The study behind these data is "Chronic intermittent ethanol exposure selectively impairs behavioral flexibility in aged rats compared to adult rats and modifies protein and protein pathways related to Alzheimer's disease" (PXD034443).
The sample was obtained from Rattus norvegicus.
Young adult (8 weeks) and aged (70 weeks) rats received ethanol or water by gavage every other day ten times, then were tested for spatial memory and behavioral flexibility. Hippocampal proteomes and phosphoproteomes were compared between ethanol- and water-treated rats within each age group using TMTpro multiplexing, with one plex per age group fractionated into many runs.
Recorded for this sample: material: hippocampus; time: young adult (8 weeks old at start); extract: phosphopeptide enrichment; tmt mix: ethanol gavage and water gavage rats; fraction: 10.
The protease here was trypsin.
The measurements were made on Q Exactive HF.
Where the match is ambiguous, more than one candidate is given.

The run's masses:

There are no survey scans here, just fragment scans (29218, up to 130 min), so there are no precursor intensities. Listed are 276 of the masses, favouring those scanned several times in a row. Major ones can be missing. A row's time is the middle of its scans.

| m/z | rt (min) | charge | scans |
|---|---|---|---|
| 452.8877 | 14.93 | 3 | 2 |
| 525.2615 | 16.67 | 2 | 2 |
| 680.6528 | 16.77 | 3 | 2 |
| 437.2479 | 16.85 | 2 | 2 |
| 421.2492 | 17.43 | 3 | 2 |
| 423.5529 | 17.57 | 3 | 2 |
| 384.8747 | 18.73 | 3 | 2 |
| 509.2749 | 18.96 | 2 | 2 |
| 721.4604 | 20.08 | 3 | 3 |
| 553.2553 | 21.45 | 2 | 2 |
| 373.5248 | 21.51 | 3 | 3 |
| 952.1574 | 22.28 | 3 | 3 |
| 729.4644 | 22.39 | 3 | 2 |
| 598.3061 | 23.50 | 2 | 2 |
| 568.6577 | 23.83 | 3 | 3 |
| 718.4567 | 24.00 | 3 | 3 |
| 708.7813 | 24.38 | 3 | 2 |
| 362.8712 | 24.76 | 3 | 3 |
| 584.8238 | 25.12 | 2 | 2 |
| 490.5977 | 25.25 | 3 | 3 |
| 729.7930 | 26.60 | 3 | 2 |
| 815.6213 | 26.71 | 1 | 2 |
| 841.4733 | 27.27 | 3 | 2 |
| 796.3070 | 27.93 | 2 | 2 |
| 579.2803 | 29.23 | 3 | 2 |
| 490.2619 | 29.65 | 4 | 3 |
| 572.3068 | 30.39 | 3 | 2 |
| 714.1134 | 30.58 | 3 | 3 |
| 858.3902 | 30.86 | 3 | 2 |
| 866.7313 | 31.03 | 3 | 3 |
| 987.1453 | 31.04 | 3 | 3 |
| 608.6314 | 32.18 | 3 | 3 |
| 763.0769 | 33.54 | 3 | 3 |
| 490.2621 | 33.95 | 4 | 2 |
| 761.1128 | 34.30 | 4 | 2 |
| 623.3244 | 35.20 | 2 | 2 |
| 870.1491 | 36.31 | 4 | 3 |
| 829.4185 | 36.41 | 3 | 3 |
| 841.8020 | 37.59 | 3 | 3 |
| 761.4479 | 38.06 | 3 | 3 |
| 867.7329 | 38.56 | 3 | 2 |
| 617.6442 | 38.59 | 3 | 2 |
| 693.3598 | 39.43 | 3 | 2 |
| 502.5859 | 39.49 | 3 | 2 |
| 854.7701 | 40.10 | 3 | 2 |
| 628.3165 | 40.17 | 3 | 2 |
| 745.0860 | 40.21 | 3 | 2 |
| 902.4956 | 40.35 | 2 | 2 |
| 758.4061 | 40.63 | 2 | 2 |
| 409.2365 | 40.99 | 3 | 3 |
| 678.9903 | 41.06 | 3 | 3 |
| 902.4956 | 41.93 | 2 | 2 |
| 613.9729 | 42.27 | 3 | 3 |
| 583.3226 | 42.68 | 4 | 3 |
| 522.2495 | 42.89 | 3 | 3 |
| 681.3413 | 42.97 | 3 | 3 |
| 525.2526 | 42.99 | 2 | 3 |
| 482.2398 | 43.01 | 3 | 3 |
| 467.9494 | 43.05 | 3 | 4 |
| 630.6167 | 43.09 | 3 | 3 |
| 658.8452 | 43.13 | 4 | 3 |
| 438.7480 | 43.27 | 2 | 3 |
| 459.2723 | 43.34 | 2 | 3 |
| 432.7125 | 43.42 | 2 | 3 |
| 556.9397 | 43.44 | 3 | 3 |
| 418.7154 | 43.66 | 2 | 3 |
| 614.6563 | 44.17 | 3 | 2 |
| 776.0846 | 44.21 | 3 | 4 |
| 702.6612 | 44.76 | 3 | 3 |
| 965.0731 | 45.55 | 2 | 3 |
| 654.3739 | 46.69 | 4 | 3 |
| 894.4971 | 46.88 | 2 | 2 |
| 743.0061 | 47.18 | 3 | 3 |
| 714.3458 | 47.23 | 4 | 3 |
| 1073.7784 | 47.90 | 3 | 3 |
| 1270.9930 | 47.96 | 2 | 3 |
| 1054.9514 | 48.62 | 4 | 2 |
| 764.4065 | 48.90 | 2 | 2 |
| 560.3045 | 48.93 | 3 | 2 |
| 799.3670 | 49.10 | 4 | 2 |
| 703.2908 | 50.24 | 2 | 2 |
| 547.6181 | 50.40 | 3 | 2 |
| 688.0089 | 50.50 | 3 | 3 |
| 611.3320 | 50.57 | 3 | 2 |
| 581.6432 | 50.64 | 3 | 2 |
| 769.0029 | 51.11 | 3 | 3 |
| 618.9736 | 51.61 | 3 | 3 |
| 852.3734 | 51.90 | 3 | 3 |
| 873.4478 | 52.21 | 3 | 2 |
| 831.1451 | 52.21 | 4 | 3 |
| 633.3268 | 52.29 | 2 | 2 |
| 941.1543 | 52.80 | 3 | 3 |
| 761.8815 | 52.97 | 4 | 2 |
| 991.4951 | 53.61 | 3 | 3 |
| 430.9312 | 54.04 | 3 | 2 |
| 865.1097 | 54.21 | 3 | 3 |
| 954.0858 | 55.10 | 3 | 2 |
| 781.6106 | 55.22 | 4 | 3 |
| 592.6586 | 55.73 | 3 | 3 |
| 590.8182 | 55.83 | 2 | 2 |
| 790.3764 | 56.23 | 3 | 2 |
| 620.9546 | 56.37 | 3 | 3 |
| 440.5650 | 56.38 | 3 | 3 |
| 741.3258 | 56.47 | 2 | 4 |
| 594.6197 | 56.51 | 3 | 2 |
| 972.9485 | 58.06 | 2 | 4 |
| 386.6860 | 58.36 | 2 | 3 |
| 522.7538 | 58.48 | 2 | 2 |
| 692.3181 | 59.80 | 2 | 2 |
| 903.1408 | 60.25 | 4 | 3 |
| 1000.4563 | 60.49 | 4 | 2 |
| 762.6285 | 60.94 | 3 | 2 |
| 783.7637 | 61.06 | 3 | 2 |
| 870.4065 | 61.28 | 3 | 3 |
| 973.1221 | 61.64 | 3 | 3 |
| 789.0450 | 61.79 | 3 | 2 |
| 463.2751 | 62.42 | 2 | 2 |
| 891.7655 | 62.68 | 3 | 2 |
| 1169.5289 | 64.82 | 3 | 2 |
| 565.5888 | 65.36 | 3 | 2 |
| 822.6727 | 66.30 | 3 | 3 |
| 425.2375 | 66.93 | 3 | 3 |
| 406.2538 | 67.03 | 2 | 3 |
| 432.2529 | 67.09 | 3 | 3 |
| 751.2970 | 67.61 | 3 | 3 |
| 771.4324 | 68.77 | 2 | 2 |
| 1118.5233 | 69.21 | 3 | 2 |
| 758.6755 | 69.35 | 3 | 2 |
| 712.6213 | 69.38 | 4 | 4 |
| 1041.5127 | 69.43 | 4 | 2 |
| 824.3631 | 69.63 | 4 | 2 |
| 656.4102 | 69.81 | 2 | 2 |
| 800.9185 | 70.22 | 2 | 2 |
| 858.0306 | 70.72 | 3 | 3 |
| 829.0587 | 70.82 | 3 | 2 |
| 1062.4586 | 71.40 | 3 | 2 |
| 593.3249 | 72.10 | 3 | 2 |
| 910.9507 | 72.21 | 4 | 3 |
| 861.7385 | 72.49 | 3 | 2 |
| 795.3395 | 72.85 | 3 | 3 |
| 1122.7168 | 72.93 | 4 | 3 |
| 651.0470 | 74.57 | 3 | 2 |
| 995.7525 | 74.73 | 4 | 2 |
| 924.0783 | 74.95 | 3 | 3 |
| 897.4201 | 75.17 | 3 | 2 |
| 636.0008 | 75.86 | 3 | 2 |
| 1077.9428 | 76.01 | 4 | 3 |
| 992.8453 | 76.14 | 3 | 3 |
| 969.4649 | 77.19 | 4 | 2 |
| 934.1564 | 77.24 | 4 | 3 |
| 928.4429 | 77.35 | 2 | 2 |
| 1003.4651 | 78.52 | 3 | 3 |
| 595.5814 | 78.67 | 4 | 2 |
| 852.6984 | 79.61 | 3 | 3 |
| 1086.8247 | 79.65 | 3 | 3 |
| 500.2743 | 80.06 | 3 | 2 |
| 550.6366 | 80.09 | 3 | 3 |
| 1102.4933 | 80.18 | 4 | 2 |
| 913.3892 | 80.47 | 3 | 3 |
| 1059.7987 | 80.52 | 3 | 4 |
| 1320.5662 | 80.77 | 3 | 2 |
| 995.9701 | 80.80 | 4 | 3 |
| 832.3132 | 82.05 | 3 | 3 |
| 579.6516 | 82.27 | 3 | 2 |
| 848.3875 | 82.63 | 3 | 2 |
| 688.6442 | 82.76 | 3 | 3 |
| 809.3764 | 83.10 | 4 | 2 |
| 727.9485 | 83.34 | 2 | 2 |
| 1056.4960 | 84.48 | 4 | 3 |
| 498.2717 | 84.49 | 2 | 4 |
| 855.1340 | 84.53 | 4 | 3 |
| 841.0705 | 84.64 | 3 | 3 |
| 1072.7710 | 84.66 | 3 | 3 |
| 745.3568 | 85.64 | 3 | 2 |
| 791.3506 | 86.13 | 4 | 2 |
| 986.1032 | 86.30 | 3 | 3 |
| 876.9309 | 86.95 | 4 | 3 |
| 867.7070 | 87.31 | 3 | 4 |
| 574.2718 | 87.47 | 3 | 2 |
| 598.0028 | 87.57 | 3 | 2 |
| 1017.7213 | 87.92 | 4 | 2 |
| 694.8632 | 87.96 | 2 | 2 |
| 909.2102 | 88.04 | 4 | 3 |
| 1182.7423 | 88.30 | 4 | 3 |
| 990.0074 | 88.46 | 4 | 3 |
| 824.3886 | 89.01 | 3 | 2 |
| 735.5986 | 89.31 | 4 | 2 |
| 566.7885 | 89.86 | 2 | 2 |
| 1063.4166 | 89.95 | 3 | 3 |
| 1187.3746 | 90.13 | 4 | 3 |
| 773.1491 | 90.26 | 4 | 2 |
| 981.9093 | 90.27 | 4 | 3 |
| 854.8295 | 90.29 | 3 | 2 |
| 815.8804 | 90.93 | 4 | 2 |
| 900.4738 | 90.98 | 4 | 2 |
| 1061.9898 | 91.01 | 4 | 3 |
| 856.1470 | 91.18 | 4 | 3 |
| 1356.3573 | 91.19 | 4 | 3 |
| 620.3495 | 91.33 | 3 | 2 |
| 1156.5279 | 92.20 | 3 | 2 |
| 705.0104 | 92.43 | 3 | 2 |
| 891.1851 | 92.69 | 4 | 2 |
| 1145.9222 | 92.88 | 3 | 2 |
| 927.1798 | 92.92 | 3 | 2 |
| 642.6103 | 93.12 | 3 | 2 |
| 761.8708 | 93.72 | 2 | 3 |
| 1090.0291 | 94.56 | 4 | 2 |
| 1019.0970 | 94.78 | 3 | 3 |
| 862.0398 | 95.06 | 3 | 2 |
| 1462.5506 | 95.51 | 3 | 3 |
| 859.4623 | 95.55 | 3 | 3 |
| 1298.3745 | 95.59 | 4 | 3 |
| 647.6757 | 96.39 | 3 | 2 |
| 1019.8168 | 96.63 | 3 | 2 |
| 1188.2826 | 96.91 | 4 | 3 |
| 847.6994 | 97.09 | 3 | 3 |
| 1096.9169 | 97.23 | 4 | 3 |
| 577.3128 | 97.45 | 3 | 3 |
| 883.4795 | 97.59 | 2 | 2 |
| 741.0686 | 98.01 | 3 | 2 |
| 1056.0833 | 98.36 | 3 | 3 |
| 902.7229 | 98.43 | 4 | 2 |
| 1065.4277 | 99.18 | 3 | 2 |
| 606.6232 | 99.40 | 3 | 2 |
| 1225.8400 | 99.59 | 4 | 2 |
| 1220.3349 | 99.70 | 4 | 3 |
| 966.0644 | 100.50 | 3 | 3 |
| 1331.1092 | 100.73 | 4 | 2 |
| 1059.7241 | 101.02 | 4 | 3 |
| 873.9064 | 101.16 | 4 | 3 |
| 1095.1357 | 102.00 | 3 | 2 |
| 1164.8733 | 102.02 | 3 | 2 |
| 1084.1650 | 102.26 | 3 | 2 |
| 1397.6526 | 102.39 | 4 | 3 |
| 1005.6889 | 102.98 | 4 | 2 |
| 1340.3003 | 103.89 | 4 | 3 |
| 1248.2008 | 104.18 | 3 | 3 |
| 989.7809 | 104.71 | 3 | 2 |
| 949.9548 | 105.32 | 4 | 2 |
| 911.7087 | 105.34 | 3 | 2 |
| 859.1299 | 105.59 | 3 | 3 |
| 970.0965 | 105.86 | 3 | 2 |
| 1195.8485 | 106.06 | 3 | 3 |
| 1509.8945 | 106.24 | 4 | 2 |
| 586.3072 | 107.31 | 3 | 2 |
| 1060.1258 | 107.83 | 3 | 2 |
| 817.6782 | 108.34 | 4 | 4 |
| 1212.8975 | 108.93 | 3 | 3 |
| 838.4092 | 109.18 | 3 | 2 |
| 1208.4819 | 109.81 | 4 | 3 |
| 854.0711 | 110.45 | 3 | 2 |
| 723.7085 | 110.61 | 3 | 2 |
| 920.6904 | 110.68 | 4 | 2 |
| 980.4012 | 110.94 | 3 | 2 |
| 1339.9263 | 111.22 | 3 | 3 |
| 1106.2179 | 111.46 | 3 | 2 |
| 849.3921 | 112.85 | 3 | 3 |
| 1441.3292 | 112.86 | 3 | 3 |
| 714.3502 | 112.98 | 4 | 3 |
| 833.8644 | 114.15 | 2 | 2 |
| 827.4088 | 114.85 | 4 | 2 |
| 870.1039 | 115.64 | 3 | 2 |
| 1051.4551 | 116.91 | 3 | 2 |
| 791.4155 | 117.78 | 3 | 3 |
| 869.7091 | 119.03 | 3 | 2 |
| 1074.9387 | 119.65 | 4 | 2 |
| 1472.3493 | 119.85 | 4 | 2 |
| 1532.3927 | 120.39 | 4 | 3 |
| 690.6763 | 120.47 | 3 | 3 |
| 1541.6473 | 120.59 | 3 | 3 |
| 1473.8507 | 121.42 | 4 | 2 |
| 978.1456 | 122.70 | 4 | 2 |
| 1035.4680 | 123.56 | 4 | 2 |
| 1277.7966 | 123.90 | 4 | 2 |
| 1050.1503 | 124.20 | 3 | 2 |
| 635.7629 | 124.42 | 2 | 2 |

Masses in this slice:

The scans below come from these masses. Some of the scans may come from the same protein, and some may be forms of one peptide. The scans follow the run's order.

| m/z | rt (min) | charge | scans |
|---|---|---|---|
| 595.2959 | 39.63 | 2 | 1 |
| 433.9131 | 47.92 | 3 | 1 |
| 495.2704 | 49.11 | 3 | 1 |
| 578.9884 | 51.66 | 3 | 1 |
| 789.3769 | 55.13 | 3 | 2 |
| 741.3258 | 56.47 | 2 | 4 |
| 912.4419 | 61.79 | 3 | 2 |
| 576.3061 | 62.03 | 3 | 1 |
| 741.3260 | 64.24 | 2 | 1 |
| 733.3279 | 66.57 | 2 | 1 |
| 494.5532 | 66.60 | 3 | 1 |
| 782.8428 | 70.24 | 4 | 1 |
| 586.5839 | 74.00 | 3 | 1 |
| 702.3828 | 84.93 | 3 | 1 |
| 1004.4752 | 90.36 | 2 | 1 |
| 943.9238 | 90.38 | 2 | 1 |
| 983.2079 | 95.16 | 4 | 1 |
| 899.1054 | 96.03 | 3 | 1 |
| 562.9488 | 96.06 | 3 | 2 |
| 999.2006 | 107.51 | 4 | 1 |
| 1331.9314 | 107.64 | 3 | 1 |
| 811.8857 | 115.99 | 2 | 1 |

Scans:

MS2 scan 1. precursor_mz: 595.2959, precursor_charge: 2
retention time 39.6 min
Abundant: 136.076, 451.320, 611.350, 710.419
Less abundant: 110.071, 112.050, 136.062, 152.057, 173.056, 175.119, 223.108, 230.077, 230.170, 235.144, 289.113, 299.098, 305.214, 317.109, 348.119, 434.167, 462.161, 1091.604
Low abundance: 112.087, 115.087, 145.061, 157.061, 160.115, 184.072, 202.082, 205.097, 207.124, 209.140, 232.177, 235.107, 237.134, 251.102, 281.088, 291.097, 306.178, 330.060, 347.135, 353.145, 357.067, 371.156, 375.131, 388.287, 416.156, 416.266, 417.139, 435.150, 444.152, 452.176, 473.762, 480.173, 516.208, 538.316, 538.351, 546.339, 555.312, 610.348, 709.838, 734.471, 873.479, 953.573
Fragment ions:
mz,ion
451.320,y1 +K[+304.2071]
611.350,y2 +C[+57.0215]
710.419,y3 +V
873.479,y4 +Y
173.056,b2 +DG
230.077,b3 +G
317.109,b4 +S
480.173,b5 +Y
299.098,b4-H2O
462.161,b5-H2O
145.061,a2
202.082,a3
289.113,a4
452.176,a5
223.108,SY-CO internal
251.102,SY internal
136.076,Imm-Y
305.214,whole tag
Leading candidate: DGGSYVC[+57.0215]K[+304.2071] [almost certain]
Source protein: Neural cell adhesion molecule 2 (Ncam2, Q6RKB3)

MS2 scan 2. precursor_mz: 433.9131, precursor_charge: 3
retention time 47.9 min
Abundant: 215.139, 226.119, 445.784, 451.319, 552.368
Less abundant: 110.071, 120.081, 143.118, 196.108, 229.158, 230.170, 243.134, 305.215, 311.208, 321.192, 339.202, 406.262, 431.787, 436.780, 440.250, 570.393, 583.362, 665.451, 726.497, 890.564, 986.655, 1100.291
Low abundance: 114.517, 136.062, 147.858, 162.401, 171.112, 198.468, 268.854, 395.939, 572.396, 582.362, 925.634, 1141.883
Fragment ions: none
Leading candidate: unknown

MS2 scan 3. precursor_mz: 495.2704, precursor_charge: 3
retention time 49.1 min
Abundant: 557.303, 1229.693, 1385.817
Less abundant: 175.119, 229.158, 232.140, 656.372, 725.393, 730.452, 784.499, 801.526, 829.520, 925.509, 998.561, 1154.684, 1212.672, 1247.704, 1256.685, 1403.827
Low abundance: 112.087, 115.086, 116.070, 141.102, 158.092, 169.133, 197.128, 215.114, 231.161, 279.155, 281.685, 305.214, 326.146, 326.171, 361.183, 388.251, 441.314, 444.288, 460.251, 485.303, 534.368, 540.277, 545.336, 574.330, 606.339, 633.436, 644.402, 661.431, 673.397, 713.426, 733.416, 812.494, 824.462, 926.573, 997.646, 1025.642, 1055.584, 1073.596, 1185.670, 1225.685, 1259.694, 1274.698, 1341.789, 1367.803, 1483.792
Fragment ions:
mz,ion
175.119,y1 +R
232.140,y2 +G
361.183,y3 +E
460.251,y4 +V
557.303,y5 +P
279.155,y5++
656.372,y6 +V
231.161,b1++ +[+304.2071]-R
281.685,b2++ +T
661.431,b3 +V
158.092,y1-NH3
215.114,y2-NH3
540.277,y5-NH3
725.393,y7-H3PO4
824.462,y8-H3PO4
925.509,y9-H3PO4
545.336,b2-NH3
644.402,b3-NH3
730.452,b4-H3PO4
829.520,b5-H3PO4
926.573,b6-H3PO4
1025.642,b7-H3PO4
1154.684,b8-H3PO4
534.368,a2
633.436,a3
1483.792,prec
326.171,PVE internal
112.087,Imm-R-NH3
305.214,whole tag
Leading candidate: [+304.2071]-RTVS[+79.9663]VPVEGR [almost certain]
Source protein: Ras/Rap GTPase-activating protein SynGAP (Syngap1, Q9QUH6)

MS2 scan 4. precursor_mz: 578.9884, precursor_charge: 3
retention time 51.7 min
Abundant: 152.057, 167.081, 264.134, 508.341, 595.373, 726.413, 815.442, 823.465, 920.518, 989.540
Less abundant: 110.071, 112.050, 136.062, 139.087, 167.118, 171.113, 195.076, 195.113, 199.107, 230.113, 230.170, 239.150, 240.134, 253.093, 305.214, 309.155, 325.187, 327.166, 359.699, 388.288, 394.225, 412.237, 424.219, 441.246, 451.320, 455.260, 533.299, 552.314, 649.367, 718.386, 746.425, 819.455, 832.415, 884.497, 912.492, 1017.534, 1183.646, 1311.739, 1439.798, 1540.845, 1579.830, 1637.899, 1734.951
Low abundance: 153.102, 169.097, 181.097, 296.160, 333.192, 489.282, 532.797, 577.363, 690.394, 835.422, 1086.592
Fragment ions: none
Leading candidate: no peptide assigned

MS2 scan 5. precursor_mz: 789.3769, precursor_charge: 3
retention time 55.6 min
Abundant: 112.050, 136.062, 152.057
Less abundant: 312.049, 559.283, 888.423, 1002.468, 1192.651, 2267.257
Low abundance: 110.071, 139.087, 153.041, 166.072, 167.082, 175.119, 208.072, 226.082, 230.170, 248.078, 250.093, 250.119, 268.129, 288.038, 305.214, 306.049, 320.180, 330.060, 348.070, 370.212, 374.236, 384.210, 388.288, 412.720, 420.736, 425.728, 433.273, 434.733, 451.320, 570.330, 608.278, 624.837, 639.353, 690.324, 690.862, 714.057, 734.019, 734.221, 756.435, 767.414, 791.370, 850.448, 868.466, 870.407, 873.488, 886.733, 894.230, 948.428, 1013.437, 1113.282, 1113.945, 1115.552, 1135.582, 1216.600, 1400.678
Fragment ions:
mz,ion
175.119,y1 +R
559.283,y5
690.324,y6 +M
791.370,y7 +T
888.423,y8 +P
1002.468,y9 +N
1115.552,y10 +L
1216.600,y11 +T
1400.678,y13 +PS
433.273,b1 +[+304.2071]-Q
570.330,b2 +H
870.407,y8-H2O
639.353,b3-H3PO4
320.180,b3-H3PO4++
767.414,b4-H3PO4
384.210,b4-H3PO4++
868.466,b5-H3PO4
948.428,b5-H2O
434.733,b5-H3PO4++
690.862,b10-H3PO4++
110.071,Imm-H
305.214,whole tag
Leading candidate: [+304.2071]-QHS[+79.9663]QTPSTLNPTMPASER [almost certain]
Source protein: Ras/Rap GTPase-activating protein SynGAP (Syngap1, Q9QUH6)

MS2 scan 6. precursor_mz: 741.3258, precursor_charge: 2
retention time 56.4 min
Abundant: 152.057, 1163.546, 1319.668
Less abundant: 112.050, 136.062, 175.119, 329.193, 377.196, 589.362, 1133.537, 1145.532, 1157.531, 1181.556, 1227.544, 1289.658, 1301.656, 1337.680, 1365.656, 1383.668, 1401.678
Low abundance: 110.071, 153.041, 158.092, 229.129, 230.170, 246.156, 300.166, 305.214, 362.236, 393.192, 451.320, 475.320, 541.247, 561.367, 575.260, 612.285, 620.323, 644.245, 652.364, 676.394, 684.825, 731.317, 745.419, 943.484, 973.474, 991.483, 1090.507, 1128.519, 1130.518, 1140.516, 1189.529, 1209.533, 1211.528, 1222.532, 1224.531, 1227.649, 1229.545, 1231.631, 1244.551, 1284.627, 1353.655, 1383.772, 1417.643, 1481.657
Fragment ions:
mz,ion
175.119,y1 +R
246.156,y2 +A
393.192,y3 +M[+15.9949]
362.236,b1 +[+304.2071]-G
475.320,b2 +L
589.362,b3 +N
676.394,b4 +S
158.092,y1-NH3
229.129,y2-NH3
329.193,y3-CH4SO
575.260,y5-CH4SO
745.419,b5-H3PO4
991.483,b7-H3PO4
561.367,a3
305.214,whole tag
Leading candidate: [+304.2071]-GLNSS[+79.9663]MDM[+15.9949]AR [more likely than not] / [+304.2071]-GLNSS[+79.9663]M[+15.9949]DMAR [less likely]
The fragments leave the site open.
Source protein: Ras/Rap GTPase-activating protein SynGAP (Syngap1, Q9QUH6)

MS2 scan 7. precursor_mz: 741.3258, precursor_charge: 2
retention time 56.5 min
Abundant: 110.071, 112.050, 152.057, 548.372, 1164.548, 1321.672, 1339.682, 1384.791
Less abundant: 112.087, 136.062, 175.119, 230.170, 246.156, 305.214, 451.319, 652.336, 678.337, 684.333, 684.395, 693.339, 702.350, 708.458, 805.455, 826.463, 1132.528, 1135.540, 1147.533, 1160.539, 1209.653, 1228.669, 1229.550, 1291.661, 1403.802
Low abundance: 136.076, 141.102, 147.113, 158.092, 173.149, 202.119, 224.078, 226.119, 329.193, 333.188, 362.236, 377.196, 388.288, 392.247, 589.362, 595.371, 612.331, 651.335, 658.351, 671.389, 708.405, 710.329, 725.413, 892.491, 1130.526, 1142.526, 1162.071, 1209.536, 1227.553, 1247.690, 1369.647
Fragment ions:
mz,ion
175.119,y1 +R
246.156,y2 +A
377.196,y3 +M
362.236,b1 +[+304.2071]-G
589.362,b3 +LN
158.092,y1-NH3
112.087,Imm-R-NH3
305.214,whole tag
Leading candidate: [+304.2071]-GLNS[+79.9663]SM[+15.9949]DMAR [about even] / [+304.2071]-GLNSS[+79.9663]M[+15.9949]DMAR [less likely]
The fragments leave the site open.
Source protein: Ras/Rap GTPase-activating protein SynGAP (Syngap1, Q9QUH6)

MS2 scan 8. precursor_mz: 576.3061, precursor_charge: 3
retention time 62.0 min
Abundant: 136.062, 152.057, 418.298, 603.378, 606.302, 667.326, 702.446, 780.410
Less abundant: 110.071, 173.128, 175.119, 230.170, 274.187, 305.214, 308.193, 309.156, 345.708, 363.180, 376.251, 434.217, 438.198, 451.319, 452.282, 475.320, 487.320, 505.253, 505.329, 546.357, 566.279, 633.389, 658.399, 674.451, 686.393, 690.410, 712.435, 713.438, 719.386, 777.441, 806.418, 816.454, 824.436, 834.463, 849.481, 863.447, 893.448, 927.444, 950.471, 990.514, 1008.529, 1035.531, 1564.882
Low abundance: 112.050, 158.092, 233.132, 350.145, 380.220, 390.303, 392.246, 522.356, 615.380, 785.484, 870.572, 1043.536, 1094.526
Fragment ions:
mz,ion
175.119,y1 +R
363.180,y3 +GM
434.217,y4 +A
505.253,y5 +A
606.302,y6 +T
719.386,y7 +I
806.418,y8 +S
893.448,y9 +S
950.471,y10 +G
1094.526,y12 +GS
418.298,b1 +[+304.2071]-L
505.329,b2 +S
633.389,b3 +Q
690.410,b4 +G
777.441,b5 +S
834.463,b6 +G
1008.529,b8 +SS
158.092,y1-NH3
487.320,b2-H2O
615.380,b3-H2O
816.454,b6-H2O
990.514,b8-H2O
390.303,a1
305.214,whole tag
Leading candidate: [+304.2071]-LSQGSGSSITAAGMR [almost certain]
Source protein: Ras/Rap GTPase-activating protein SynGAP (Syngap1, Q9QUH6)

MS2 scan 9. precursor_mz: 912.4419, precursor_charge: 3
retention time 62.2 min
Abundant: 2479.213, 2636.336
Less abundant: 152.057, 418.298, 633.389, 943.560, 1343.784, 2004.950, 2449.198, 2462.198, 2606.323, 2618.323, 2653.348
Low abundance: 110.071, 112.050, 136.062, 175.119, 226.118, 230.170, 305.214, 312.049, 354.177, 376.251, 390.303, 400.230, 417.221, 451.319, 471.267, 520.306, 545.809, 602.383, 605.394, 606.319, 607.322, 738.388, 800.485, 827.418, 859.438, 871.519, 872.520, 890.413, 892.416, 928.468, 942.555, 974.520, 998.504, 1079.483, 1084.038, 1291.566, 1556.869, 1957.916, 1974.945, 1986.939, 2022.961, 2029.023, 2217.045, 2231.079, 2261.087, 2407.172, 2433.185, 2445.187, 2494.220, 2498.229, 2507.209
Fragment ions:
mz,ion
175.119,y1 +R
400.230,y3 +PQ
471.267,y4 +A
376.251,b1 +[+304.2071]-A
520.306,b3 +SG
633.389,b4 +L
738.388,y7-H3PO4
545.809,y10-H3PO4++
2004.950,y18-H3PO4
1084.038,b18-H3PO4++
605.394,a4
305.214,whole tag
Leading candidate: [+304.2071]-ASGLPPTESNC[+57.0215]EVPRPST[+79.9663]APQR [about even] / [+304.2071]-ASGLPPTESNC[+57.0215]EVPRPS[+79.9663]TAPQR [about even]
The fragments leave the site open.
Source protein: Serine/threonine-protein kinase MARK2 (Mark2, A0A8I5Y7M0)

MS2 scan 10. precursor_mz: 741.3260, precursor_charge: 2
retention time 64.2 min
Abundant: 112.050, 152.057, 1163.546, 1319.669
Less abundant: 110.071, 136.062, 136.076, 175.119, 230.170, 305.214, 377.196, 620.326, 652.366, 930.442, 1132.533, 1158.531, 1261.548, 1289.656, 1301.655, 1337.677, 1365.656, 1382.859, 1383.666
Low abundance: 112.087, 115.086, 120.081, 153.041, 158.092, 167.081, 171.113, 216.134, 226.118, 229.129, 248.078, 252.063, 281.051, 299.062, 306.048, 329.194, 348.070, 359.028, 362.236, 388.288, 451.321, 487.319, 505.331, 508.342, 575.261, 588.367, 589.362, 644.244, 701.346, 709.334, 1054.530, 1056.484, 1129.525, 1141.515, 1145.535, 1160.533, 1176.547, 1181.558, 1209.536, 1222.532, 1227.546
Fragment ions:
mz,ion
175.119,y1 +R
377.196,y3 +MA
362.236,b1 +[+304.2071]-G
589.362,b3 +LN
158.092,y1-NH3
229.129,y2-NH3
575.261,y5-CH4SO
1209.536,b9-H3PO4
112.087,Imm-R-NH3
305.214,whole tag
Leading candidate: [+304.2071]-GLNS[+79.9663]SM[+15.9949]DMAR [about even] / [+304.2071]-GLNSS[+79.9663]M[+15.9949]DMAR [less likely]
The fragments leave the site open.
Source protein: Ras/Rap GTPase-activating protein SynGAP (Syngap1, Q9QUH6)

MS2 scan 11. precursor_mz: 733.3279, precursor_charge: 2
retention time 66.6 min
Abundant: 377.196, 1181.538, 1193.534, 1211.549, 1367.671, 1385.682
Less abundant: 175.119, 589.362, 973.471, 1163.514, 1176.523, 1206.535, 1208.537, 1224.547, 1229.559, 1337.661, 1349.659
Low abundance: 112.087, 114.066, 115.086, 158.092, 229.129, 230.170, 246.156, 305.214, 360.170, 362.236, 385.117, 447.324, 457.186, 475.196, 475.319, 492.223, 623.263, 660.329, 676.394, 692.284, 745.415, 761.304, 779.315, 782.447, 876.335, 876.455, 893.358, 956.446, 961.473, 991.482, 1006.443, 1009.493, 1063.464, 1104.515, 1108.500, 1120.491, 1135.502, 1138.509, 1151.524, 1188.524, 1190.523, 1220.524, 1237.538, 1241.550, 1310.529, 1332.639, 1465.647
Fragment ions:
mz,ion
175.119,y1 +R
246.156,y2 +A
377.196,y3 +M
492.223,y4 +D
623.263,y5 +M
362.236,b1 +[+304.2071]-G
475.319,b2 +L
589.362,b3 +N
676.394,b4 +S
158.092,y1-NH3
229.129,y2-NH3
360.170,y3-NH3
475.196,y4-NH3
692.284,y6-H3PO4
779.315,y7-H3PO4
893.358,y8-H3PO4
1006.443,y9-H3PO4
745.415,b5-H3PO4
876.455,b6-H3PO4
991.482,b7-H3PO4
447.324,a2
1465.647,prec
112.087,Imm-R-NH3
305.214,whole tag
Leading candidate: [+304.2071]-GLNSS[+79.9663]MDMAR [almost certain]
Source protein: Ras/Rap GTPase-activating protein SynGAP (Syngap1, Q9QUH6)

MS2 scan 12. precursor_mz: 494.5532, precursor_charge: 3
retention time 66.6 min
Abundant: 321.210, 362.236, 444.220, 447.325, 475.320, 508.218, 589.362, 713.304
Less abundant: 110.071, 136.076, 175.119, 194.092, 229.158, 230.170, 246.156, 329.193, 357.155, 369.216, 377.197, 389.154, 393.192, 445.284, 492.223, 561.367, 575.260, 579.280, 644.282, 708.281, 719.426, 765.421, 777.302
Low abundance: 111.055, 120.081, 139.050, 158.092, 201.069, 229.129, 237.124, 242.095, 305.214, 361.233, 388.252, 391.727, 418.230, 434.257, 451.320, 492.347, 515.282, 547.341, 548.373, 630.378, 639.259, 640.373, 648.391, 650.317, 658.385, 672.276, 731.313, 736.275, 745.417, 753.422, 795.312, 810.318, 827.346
Against scan 11, this peptide measures about 16.00 Da heavier. Recurring here: that scan's b1, b2, b3, y1 and y2. Moved by the same mass: scan 11's y3 to 393.192, y4 to 508.218, y5 to 639.259.
Fragment ions:
mz,ion
175.119,y1 +R
246.156,y2 +A
393.192,y3 +M[+15.9949]
508.218,y4 +D
639.259,y5 +M
362.236,b1 +[+304.2071]-G
475.320,b2 +L
589.362,b3 +N
158.092,y1-NH3
229.129,y2-NH3
329.193,y3-CH4SO
444.220,y4-CH4SO
575.260,y5-CH4SO
708.281,y6-H3PO4
795.312,y7-H3PO4
658.385,b4-H2O
745.417,b5-H3PO4
447.325,a2
561.367,a3
305.214,whole tag
Leading candidate: [+304.2071]-GLNSS[+79.9663]MDM[+15.9949]AR [more likely than not] / [+304.2071]-GLNS[+79.9663]SM[+15.9949]DMAR [less likely] / [+304.2071]-GLNS[+79.9663]SMDM[+15.9949]AR [less likely]
The fragments leave the site open.
Source protein: Ras/Rap GTPase-activating protein SynGAP (Syngap1, Q9QUH6)

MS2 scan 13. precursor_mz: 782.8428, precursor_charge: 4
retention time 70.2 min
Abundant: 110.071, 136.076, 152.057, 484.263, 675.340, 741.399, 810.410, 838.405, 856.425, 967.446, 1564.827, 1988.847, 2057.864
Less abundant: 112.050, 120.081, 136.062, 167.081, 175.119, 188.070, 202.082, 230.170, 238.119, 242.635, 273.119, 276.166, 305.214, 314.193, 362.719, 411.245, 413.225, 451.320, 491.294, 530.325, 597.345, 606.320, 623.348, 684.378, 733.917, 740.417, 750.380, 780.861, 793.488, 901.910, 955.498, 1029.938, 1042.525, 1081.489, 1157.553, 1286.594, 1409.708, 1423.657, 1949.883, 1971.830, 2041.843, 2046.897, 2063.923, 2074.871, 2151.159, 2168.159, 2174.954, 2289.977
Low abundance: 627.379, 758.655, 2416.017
Fragment ions:
mz,ion
175.119,y1 +R
276.166,y2 +T
413.225,y3 +H
484.263,y4 +A
242.635,y4++
597.345,y5 +L
684.378,y6 +S
741.399,y7 +G
856.425,y8 +D
955.498,y9 +V
1042.525,y10 +S
1157.553,y11 +D
1286.594,y12 +E
1423.657,y13 +H
780.861,y14++ +H
901.910,y16++ +NQ
1949.883,y17 +F
2063.923,y18 +N
491.294,b1 +[+304.2071]-W
606.320,b2 +D
2046.897,y18-NH3
675.340,b3-H3PO4
838.405,b4-H3PO4
967.446,b5-H3PO4
1081.489,b6-H3PO4
1988.847,b13-H3PO4
2174.954,b15-H3PO4
2289.977,b16-H3PO4
110.071,Imm-H
120.081,Imm-F
136.076,Imm-Y
305.214,whole tag
Leading candidate: [+304.2071]-WDS[+79.9663]YENFNQHHEDSVDGSLAHTR [almost certain]
Source protein: Tensin 2 (Tns2, A0A8I6AQ81)

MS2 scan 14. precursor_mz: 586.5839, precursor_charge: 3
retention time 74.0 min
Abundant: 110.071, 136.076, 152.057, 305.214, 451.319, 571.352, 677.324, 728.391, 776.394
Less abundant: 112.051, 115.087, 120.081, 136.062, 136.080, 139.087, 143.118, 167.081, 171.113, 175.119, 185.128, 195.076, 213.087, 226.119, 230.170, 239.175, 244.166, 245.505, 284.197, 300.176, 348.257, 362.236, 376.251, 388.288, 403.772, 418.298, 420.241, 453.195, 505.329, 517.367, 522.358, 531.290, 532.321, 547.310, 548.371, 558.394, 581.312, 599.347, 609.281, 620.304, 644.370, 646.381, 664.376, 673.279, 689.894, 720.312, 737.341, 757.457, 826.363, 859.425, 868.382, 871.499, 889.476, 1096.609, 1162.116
Fragment ions:
mz,ion
175.119,y1 +R
453.195,y3 +M[+15.9949]M
673.279,y5 +GY
362.236,b1 +[+304.2071]-G
826.363,b5
609.281,y5-CH4SO
737.341,y6-CH4SO
868.382,y7-CH4SO
599.347,b4-H3PO4
728.391,b5-H3PO4
859.425,b6-H3PO4
136.076,Imm-Y
305.214,whole tag
Leading candidate: [+304.2071]-GPS[+79.9663]AEMQGYM[+15.9949]MR [about even] / [+304.2071]-GPS[+79.9663]AEMQGYMM[+15.9949]R [about even]
The fragments leave the site open.
Source protein: Ras/Rap GTPase-activating protein SynGAP (Syngap1, Q9QUH6)

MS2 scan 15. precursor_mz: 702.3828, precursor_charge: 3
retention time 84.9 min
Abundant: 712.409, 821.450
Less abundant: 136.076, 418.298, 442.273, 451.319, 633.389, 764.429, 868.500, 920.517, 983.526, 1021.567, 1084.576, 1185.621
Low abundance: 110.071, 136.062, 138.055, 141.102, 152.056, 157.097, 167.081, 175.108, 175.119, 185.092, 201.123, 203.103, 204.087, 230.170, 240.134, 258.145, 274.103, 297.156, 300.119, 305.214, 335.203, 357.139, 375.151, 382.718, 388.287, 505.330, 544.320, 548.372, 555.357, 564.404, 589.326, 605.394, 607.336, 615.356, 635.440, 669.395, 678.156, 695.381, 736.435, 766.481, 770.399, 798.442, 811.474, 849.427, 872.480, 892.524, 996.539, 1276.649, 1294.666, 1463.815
Fragment ions:
mz,ion
175.119,y1 +R
544.320,y4 +QQL
615.356,y5 +A
712.409,y6 +P
811.474,y7 +V
868.500,y8 +G
983.526,y9 +D
1084.576,y10 +T
1185.621,y11 +T
418.298,b1 +[+304.2071]-L
505.330,b2 +S
633.389,b3 +Q
764.429,b4 +M
821.450,b5 +G
920.517,b6 +V
1021.567,b7 +T
1294.666,b10 +TDG
695.381,y6-NH3
1276.649,b10-H2O
605.394,a3
736.435,a4
892.524,a6
157.097,GV internal
175.108,TT-CO internal
185.092,TT-H2O internal
201.123,VT internal
203.103,TT internal
240.134,GVT-H2O internal
258.145,GVT internal
274.103,TDG internal
297.156,PAQ internal
375.151,TTDG internal
305.214,whole tag
Leading candidate: [+304.2071]-LSQMGVTTDGVPAQQLR [almost certain]
Source protein: Ras/Rap GTPase-activating protein SynGAP (Syngap1, Q9QUH6)

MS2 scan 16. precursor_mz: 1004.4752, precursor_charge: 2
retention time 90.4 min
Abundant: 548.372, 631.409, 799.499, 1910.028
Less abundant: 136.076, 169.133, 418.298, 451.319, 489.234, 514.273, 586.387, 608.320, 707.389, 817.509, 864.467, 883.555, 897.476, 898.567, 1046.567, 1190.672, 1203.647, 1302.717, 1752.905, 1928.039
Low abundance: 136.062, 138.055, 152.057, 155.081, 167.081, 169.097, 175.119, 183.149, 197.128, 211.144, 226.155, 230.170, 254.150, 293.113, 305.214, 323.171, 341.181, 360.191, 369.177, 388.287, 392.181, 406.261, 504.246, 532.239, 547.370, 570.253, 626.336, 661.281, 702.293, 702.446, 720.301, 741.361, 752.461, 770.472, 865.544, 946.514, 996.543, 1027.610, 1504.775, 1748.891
Fragment ions: none
Leading candidate: no reliable match

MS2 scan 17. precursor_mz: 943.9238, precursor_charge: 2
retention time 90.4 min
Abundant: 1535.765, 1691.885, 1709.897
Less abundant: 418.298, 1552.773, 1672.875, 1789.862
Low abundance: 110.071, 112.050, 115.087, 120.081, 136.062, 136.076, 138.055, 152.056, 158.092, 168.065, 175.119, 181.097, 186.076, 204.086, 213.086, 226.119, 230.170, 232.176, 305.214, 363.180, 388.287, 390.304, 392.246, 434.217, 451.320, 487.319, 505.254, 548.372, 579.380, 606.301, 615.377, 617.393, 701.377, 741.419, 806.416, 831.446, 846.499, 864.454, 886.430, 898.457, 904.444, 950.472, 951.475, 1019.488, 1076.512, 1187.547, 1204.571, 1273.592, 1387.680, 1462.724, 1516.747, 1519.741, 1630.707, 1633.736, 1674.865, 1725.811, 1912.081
Relative to scan 8, this peptide measures about 159.94 Da heavier. Shared peaks include scan 8's b1, y1, y3, y4, y5, y6, y8 and y10.
Fragment ions:
mz,ion
175.119,y1 +R
363.180,y3 +GM
434.217,y4 +A
505.254,y5 +A
606.301,y6 +T
806.416,y8 +SI
950.472,y10 +GS
418.298,b1 +[+304.2071]-L
158.092,y1-NH3
701.377,y7-H2O
1019.488,y11-H3PO4
1076.512,y12-H3PO4
1204.571,y13-H3PO4
487.319,b2-H3PO4
615.377,b3-H3PO4
390.304,a1
305.214,whole tag
Leading candidate: [+304.2071]-LS[+79.9663]QGS[+79.9663]GSSITAAGMR [highly likely]
Source protein: Ras/Rap GTPase-activating protein SynGAP (Syngap1, Q9QUH6)

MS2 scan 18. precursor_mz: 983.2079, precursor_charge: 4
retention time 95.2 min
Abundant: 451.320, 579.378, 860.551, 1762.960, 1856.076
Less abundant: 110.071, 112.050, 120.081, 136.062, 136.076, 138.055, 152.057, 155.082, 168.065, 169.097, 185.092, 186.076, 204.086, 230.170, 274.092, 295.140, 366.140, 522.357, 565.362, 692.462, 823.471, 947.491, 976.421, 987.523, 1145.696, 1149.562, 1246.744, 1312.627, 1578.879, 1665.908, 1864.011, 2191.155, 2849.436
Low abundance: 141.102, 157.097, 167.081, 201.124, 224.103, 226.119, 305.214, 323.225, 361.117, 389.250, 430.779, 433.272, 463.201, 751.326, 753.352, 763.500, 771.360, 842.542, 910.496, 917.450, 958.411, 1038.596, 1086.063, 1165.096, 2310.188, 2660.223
Fragment ions:
mz,ion
451.320,y1 +K[+304.2071]
565.362,y3 +GG
910.496,y8
947.491,b5
1149.562,b6 +W[+15.9949]
1312.627,b7 +Y
110.071,Imm-H
120.081,Imm-F
136.076,Imm-Y
305.214,whole tag
Leading candidate: [+304.2071]-HFTEQW[+15.9949]YPVT[+79.9663]LPTGSGGSGGMGSGGGGGSGGGSGGK[+304.2071] [less likely] / [+304.2071]-HFTEQWY[+79.9663]PVTLPTGSGGSGGM[+15.9949]GSGGGGGSGGGSGGK[+304.2071] [less likely]
The fragments leave the site open.
Source protein: Ras/Rap GTPase-activating protein SynGAP (Syngap1, Q9QUH6), if the peptide is right

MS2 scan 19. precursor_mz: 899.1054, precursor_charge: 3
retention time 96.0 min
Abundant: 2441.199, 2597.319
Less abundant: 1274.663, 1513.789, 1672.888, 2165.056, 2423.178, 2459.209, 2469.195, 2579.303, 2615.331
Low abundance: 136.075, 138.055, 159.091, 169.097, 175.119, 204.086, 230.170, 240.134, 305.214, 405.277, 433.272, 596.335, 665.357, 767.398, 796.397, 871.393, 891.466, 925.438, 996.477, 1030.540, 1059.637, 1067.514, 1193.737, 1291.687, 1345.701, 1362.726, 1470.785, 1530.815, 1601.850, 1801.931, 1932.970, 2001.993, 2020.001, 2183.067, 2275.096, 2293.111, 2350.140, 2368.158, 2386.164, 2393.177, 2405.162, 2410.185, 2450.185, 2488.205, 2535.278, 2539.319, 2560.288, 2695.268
Fragment ions:
mz,ion
175.119,y1 +R
891.466,y8
1291.687,y11 +PFR
1362.726,y12 +A
1530.815,y14 +PA
1601.850,y15 +A
1672.888,y16 +A
1801.931,y17 +E
1932.970,y18 +M
433.272,b1 +[+304.2071]-Q
596.335,b2 +Y
1030.540,y9-NH3
1274.663,y11-NH3
1345.701,y12-NH3
1513.789,y14-NH3
2001.993,y19-H3PO4
2165.056,y20-H3PO4
665.357,b3-H3PO4
796.397,b4-H3PO4
925.438,b5-H3PO4
996.477,b6-H3PO4
1067.514,b7-H3PO4
405.277,a1
240.134,AAP internal
136.075,Imm-Y
305.214,whole tag
Leading candidate: [+304.2071]-QYS[+79.9663]MEAAPAAPFRPSQGFLSR [almost certain]
Source protein: Ras/Rap GTPase-activating protein SynGAP (Syngap1, Q9QUH6)

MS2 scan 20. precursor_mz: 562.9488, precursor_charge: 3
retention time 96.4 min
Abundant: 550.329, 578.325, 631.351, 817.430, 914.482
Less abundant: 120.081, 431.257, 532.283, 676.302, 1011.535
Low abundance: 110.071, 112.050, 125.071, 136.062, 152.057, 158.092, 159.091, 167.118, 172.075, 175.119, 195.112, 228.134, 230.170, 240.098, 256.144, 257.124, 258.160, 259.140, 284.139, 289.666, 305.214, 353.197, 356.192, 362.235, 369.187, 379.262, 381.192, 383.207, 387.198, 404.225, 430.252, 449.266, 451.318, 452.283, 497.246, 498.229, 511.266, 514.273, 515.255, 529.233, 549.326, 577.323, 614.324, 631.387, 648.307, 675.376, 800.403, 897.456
Fragment ions:
mz,ion
175.119,y1 +R
404.225,y3 +QT
532.283,y4 +Q
631.351,y5 +V
817.430,y6 +W
914.482,y7 +P
1011.535,y8 +P
362.235,b1 +[+304.2071]-G
529.233,b2 +S[+79.9663]
676.302,b3 +F
158.092,y1-NH3
259.140,y2-NH3
387.198,y3-NH3
514.273,y4-H2O
515.255,y4-NH3
614.324,y5-NH3
800.403,y6-NH3
897.456,y7-NH3
431.257,b2-H3PO4
578.325,b3-H3PO4
675.376,b4-H3PO4
648.307,a3
167.118,PP-CO internal
195.112,PP internal
228.134,VQ internal
256.144,PW-CO internal
257.124,QQ internal
284.139,PW internal
356.192,VQQ internal
381.192,PPW internal
383.207,PWV internal
511.266,PWVQ internal
120.081,Imm-F
159.091,Imm-W
305.214,whole tag
Leading candidate: [+304.2071]-GS[+79.9663]FPPWVQQTR [almost certain]
Source protein: Ras/Rap GTPase-activating protein SynGAP (Syngap1, Q9QUH6)

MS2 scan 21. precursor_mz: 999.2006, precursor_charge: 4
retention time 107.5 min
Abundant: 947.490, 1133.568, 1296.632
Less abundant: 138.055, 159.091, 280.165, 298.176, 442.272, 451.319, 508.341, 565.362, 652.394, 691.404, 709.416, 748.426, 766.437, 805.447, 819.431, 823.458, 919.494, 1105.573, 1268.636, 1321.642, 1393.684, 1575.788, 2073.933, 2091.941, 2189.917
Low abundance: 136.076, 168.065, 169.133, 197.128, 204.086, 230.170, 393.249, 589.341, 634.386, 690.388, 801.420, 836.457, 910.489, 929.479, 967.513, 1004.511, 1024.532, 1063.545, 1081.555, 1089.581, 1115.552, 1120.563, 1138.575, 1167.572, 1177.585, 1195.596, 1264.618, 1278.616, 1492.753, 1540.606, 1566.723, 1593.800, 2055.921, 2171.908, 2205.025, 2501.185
Fragment ions:
mz,ion
451.319,y1 +K[+304.2071]
508.341,y2 +G
565.362,y3 +G
652.394,y4 +S
709.416,y5 +G
766.437,y6 +G
823.458,y7 +G
910.489,y8 +S
967.513,y9 +G
1024.532,y10 +G
1081.555,y11 +G
1138.575,y12 +G
1195.596,y13 +G
442.272,b1 +[+304.2071]-H
589.341,b2 +F
690.388,b3 +T
819.431,b4 +E
947.490,b5 +Q
1133.568,b6 +W
1296.632,b7 +Y
1393.684,b8 +P
1492.753,b9 +V
1593.800,b10 +T
634.386,y4-H2O
691.404,y5-H2O
748.426,y6-H2O
805.447,y7-H2O
1063.545,y11-H2O
1120.563,y12-H2O
1177.585,y13-H2O
1264.618,y14-H3PO4
1321.642,y15-H3PO4
1566.723,y18-H3PO4
2189.917,y25-H3PO4
801.420,b4-H2O
929.479,b5-H2O
1115.552,b6-H2O
1278.616,b7-H2O
1575.788,b10-H2O
919.494,a5
1105.573,a6
1268.636,a7
169.133,PV-CO internal
197.128,PV internal
280.165,PVT-H2O internal
298.176,PVT internal
136.076,Imm-Y
159.091,Imm-W
Leading candidate: [+304.2071]-HFTEQWYPVTLPTGSGGS[+79.9663]GGMGS[+79.9663]GGGGGSGGGSGGK[+304.2071] [about even] / [+304.2071]-HFTEQWYPVTLPTGS[+79.9663]GGSGGMGS[+79.9663]GGGGGSGGGSGGK[+304.2071] [about even] / [+304.2071]-HFTEQWYPVTLPT[+79.9663]GSGGSGGMGS[+79.9663]GGGGGSGGGSGGK[+304.2071] [less likely]
The fragments leave the site open.
Source protein: Ras/Rap GTPase-activating protein SynGAP (Syngap1, Q9QUH6)

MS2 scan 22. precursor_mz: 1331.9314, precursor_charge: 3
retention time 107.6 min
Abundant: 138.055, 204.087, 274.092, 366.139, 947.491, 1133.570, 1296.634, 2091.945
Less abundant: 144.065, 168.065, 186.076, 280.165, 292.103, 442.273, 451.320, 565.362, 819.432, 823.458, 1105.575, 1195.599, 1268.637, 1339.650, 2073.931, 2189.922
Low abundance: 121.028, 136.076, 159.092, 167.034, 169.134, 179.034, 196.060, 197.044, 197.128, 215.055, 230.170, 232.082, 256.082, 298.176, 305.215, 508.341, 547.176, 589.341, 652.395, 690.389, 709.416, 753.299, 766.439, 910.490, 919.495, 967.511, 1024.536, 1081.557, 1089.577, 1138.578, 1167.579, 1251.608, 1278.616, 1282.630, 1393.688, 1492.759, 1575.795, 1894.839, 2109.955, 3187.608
Fragment ions:
mz,ion
451.320,y1 +K[+304.2071]
508.341,y2 +G
565.362,y3 +G
652.395,y4 +S
709.416,y5 +G
766.439,y6 +G
823.458,y7 +G
910.490,y8 +S
967.511,y9 +G
1024.536,y10 +G
1081.557,y11 +G
1138.578,y12 +G
1195.599,y13 +G
1282.630,y14 +S
1339.650,y15 +G
442.273,b1 +[+304.2071]-H
589.341,b2 +F
690.389,b3 +T
819.432,b4 +E
947.491,b5 +Q
1133.570,b6 +W
1296.634,b7 +Y
1393.688,b8 +P
1492.759,b9 +V
2109.955,y25-H3PO4
2189.922,y25-H2O
1278.616,b7-H2O
1575.795,b10-H3PO4
919.495,a5
1105.575,a6
1268.637,a7
136.076,Imm-Y
159.092,Imm-W
305.215,whole tag
Leading candidate: [+304.2071]-HFTEQWYPVT[+79.9663]LPTGSGGS[+79.9663]GGMGSGGGGGSGGGSGGK[+304.2071] [less likely] / [+304.2071]-HFTEQWYPVT[+79.9663]LPTGS[+79.9663]GGSGGMGSGGGGGSGGGSGGK[+304.2071] [less likely] / [+304.2071]-HFTEQWYPVTLPTGS[+79.9663]GGS[+79.9663]GGMGSGGGGGSGGGSGGK[+304.2071] [less likely] / [+304.2071]-HFTEQWYPVTLPT[+79.9663]GSGGS[+79.9663]GGMGSGGGGGSGGGSGGK[+304.2071] [less likely]
The fragments leave the site open.
Source protein: Ras/Rap GTPase-activating protein SynGAP (Syngap1, Q9QUH6)

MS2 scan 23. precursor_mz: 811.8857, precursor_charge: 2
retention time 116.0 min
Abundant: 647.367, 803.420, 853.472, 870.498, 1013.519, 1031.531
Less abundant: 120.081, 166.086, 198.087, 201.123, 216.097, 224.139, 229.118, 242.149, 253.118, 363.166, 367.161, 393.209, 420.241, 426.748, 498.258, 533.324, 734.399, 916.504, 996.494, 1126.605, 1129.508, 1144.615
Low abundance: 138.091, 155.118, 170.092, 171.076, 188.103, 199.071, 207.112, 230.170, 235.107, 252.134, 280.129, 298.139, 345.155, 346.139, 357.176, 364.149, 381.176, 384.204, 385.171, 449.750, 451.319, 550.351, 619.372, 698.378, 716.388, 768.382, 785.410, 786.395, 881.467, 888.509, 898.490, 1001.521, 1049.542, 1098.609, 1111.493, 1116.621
Fragment ions:
mz,ion
166.086,y1 +F
253.118,y2 +S
381.176,y3 +Q
420.241,b1 +[+304.2071]-D
533.324,b2 +L
647.367,b3 +N
734.399,b4 +S
1129.508,b7 +S[+79.9663]ID
235.107,y2-H2O
363.166,y3-H2O
364.149,y3-NH3
716.388,b4-H2O
803.420,b5-H3PO4
916.504,b6-H3PO4
1031.531,b7-H3PO4
1111.493,b7-H2O
1144.615,b8-H3PO4
619.372,a3
188.103,QS-CO internal
198.087,QS-H2O internal
201.123,ID-CO internal
216.097,QS internal
229.118,ID internal
242.149,LQ internal
357.176,DLQ internal
120.081,Imm-F
Leading candidate: [+304.2071]-DLNSS[+79.9663]IDLQSF [almost certain]
Source protein: Ras/Rap GTPase-activating protein SynGAP (Syngap1, Q9QUH6)

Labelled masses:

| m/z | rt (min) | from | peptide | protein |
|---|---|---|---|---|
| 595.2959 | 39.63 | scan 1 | DGGSYVC[+57.0215]K[+304.2071] | Ncam2 |
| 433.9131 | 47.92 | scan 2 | unlabelled | - |
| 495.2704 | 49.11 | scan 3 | [+304.2071]-RTVS[+79.9663]VPVEGR | Syngap1 |
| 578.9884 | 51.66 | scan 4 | unlabelled | - |
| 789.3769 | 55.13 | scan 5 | [+304.2071]-QHS[+79.9663]QTPSTLNPTMPASER | Syngap1 |
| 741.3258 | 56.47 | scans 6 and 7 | [+304.2071]-GLNSS[+79.9663]MDM[+15.9949]AR (site uncertain) | Syngap1 |
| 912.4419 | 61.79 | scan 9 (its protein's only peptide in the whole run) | [+304.2071]-ASGLPPTESNC[+57.0215]EVPRPST[+79.9663]APQR (site uncertain) | Mark2 (rests on one peptide) |
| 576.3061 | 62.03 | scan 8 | [+304.2071]-LSQGSGSSITAAGMR | Syngap1 |
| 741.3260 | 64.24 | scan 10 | [+304.2071]-GLNS[+79.9663]SM[+15.9949]DMAR (site uncertain) | Syngap1 |
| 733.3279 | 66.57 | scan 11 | [+304.2071]-GLNSS[+79.9663]MDMAR | Syngap1 |
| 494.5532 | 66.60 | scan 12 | [+304.2071]-GLNSS[+79.9663]MDM[+15.9949]AR (site uncertain) | Syngap1 |
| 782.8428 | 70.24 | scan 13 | [+304.2071]-WDS[+79.9663]YENFNQHHEDSVDGSLAHTR | Tns2 |
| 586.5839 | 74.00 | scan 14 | [+304.2071]-GPS[+79.9663]AEMQGYM[+15.9949]MR (site uncertain) | Syngap1 |
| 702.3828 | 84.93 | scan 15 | [+304.2071]-LSQMGVTTDGVPAQQLR | Syngap1 |
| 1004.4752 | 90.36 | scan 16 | unlabelled | - |
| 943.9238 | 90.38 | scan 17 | [+304.2071]-LS[+79.9663]QGS[+79.9663]GSSITAAGMR | Syngap1 |
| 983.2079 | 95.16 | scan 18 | [+304.2071]-HFTEQW[+15.9949]YPVT[+79.9663]LPTGSGGSGGMGSGGGGGSGGGSGGK[+304.2071] (only a guess) | Syngap1, if the peptide is right |
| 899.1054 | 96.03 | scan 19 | [+304.2071]-QYS[+79.9663]MEAAPAAPFRPSQGFLSR | Syngap1 |
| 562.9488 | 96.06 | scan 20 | [+304.2071]-GS[+79.9663]FPPWVQQTR | Syngap1 |
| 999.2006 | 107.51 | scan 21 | [+304.2071]-HFTEQWYPVTLPTGSGGS[+79.9663]GGMGS[+79.9663]GGGGGSGGGSGGK[+304.2071] (site uncertain) | Syngap1 |
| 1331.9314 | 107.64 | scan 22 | [+304.2071]-HFTEQWYPVT[+79.9663]LPTGSGGS[+79.9663]GGMGSGGGGGSGGGSGGK[+304.2071] (site uncertain) | Syngap1 |
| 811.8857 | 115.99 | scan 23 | [+304.2071]-DLNSS[+79.9663]IDLQSF | Syngap1 |

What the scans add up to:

- Scans 3, 5, 6, 7, 8, 10, 11, 12, 14, 15, 17, 19, 20, 21, 22 and 23: 10 peptides of Ras/Rap GTPase-activating protein SynGAP (Syngap1, Q9QUH6). These scans cover residues 84-93, 115-135, 357-392, 750-772, 776-785, 891-922, 1136-1153 and 1297-1307 of its 1308 residues. Scan 18 may belong here too.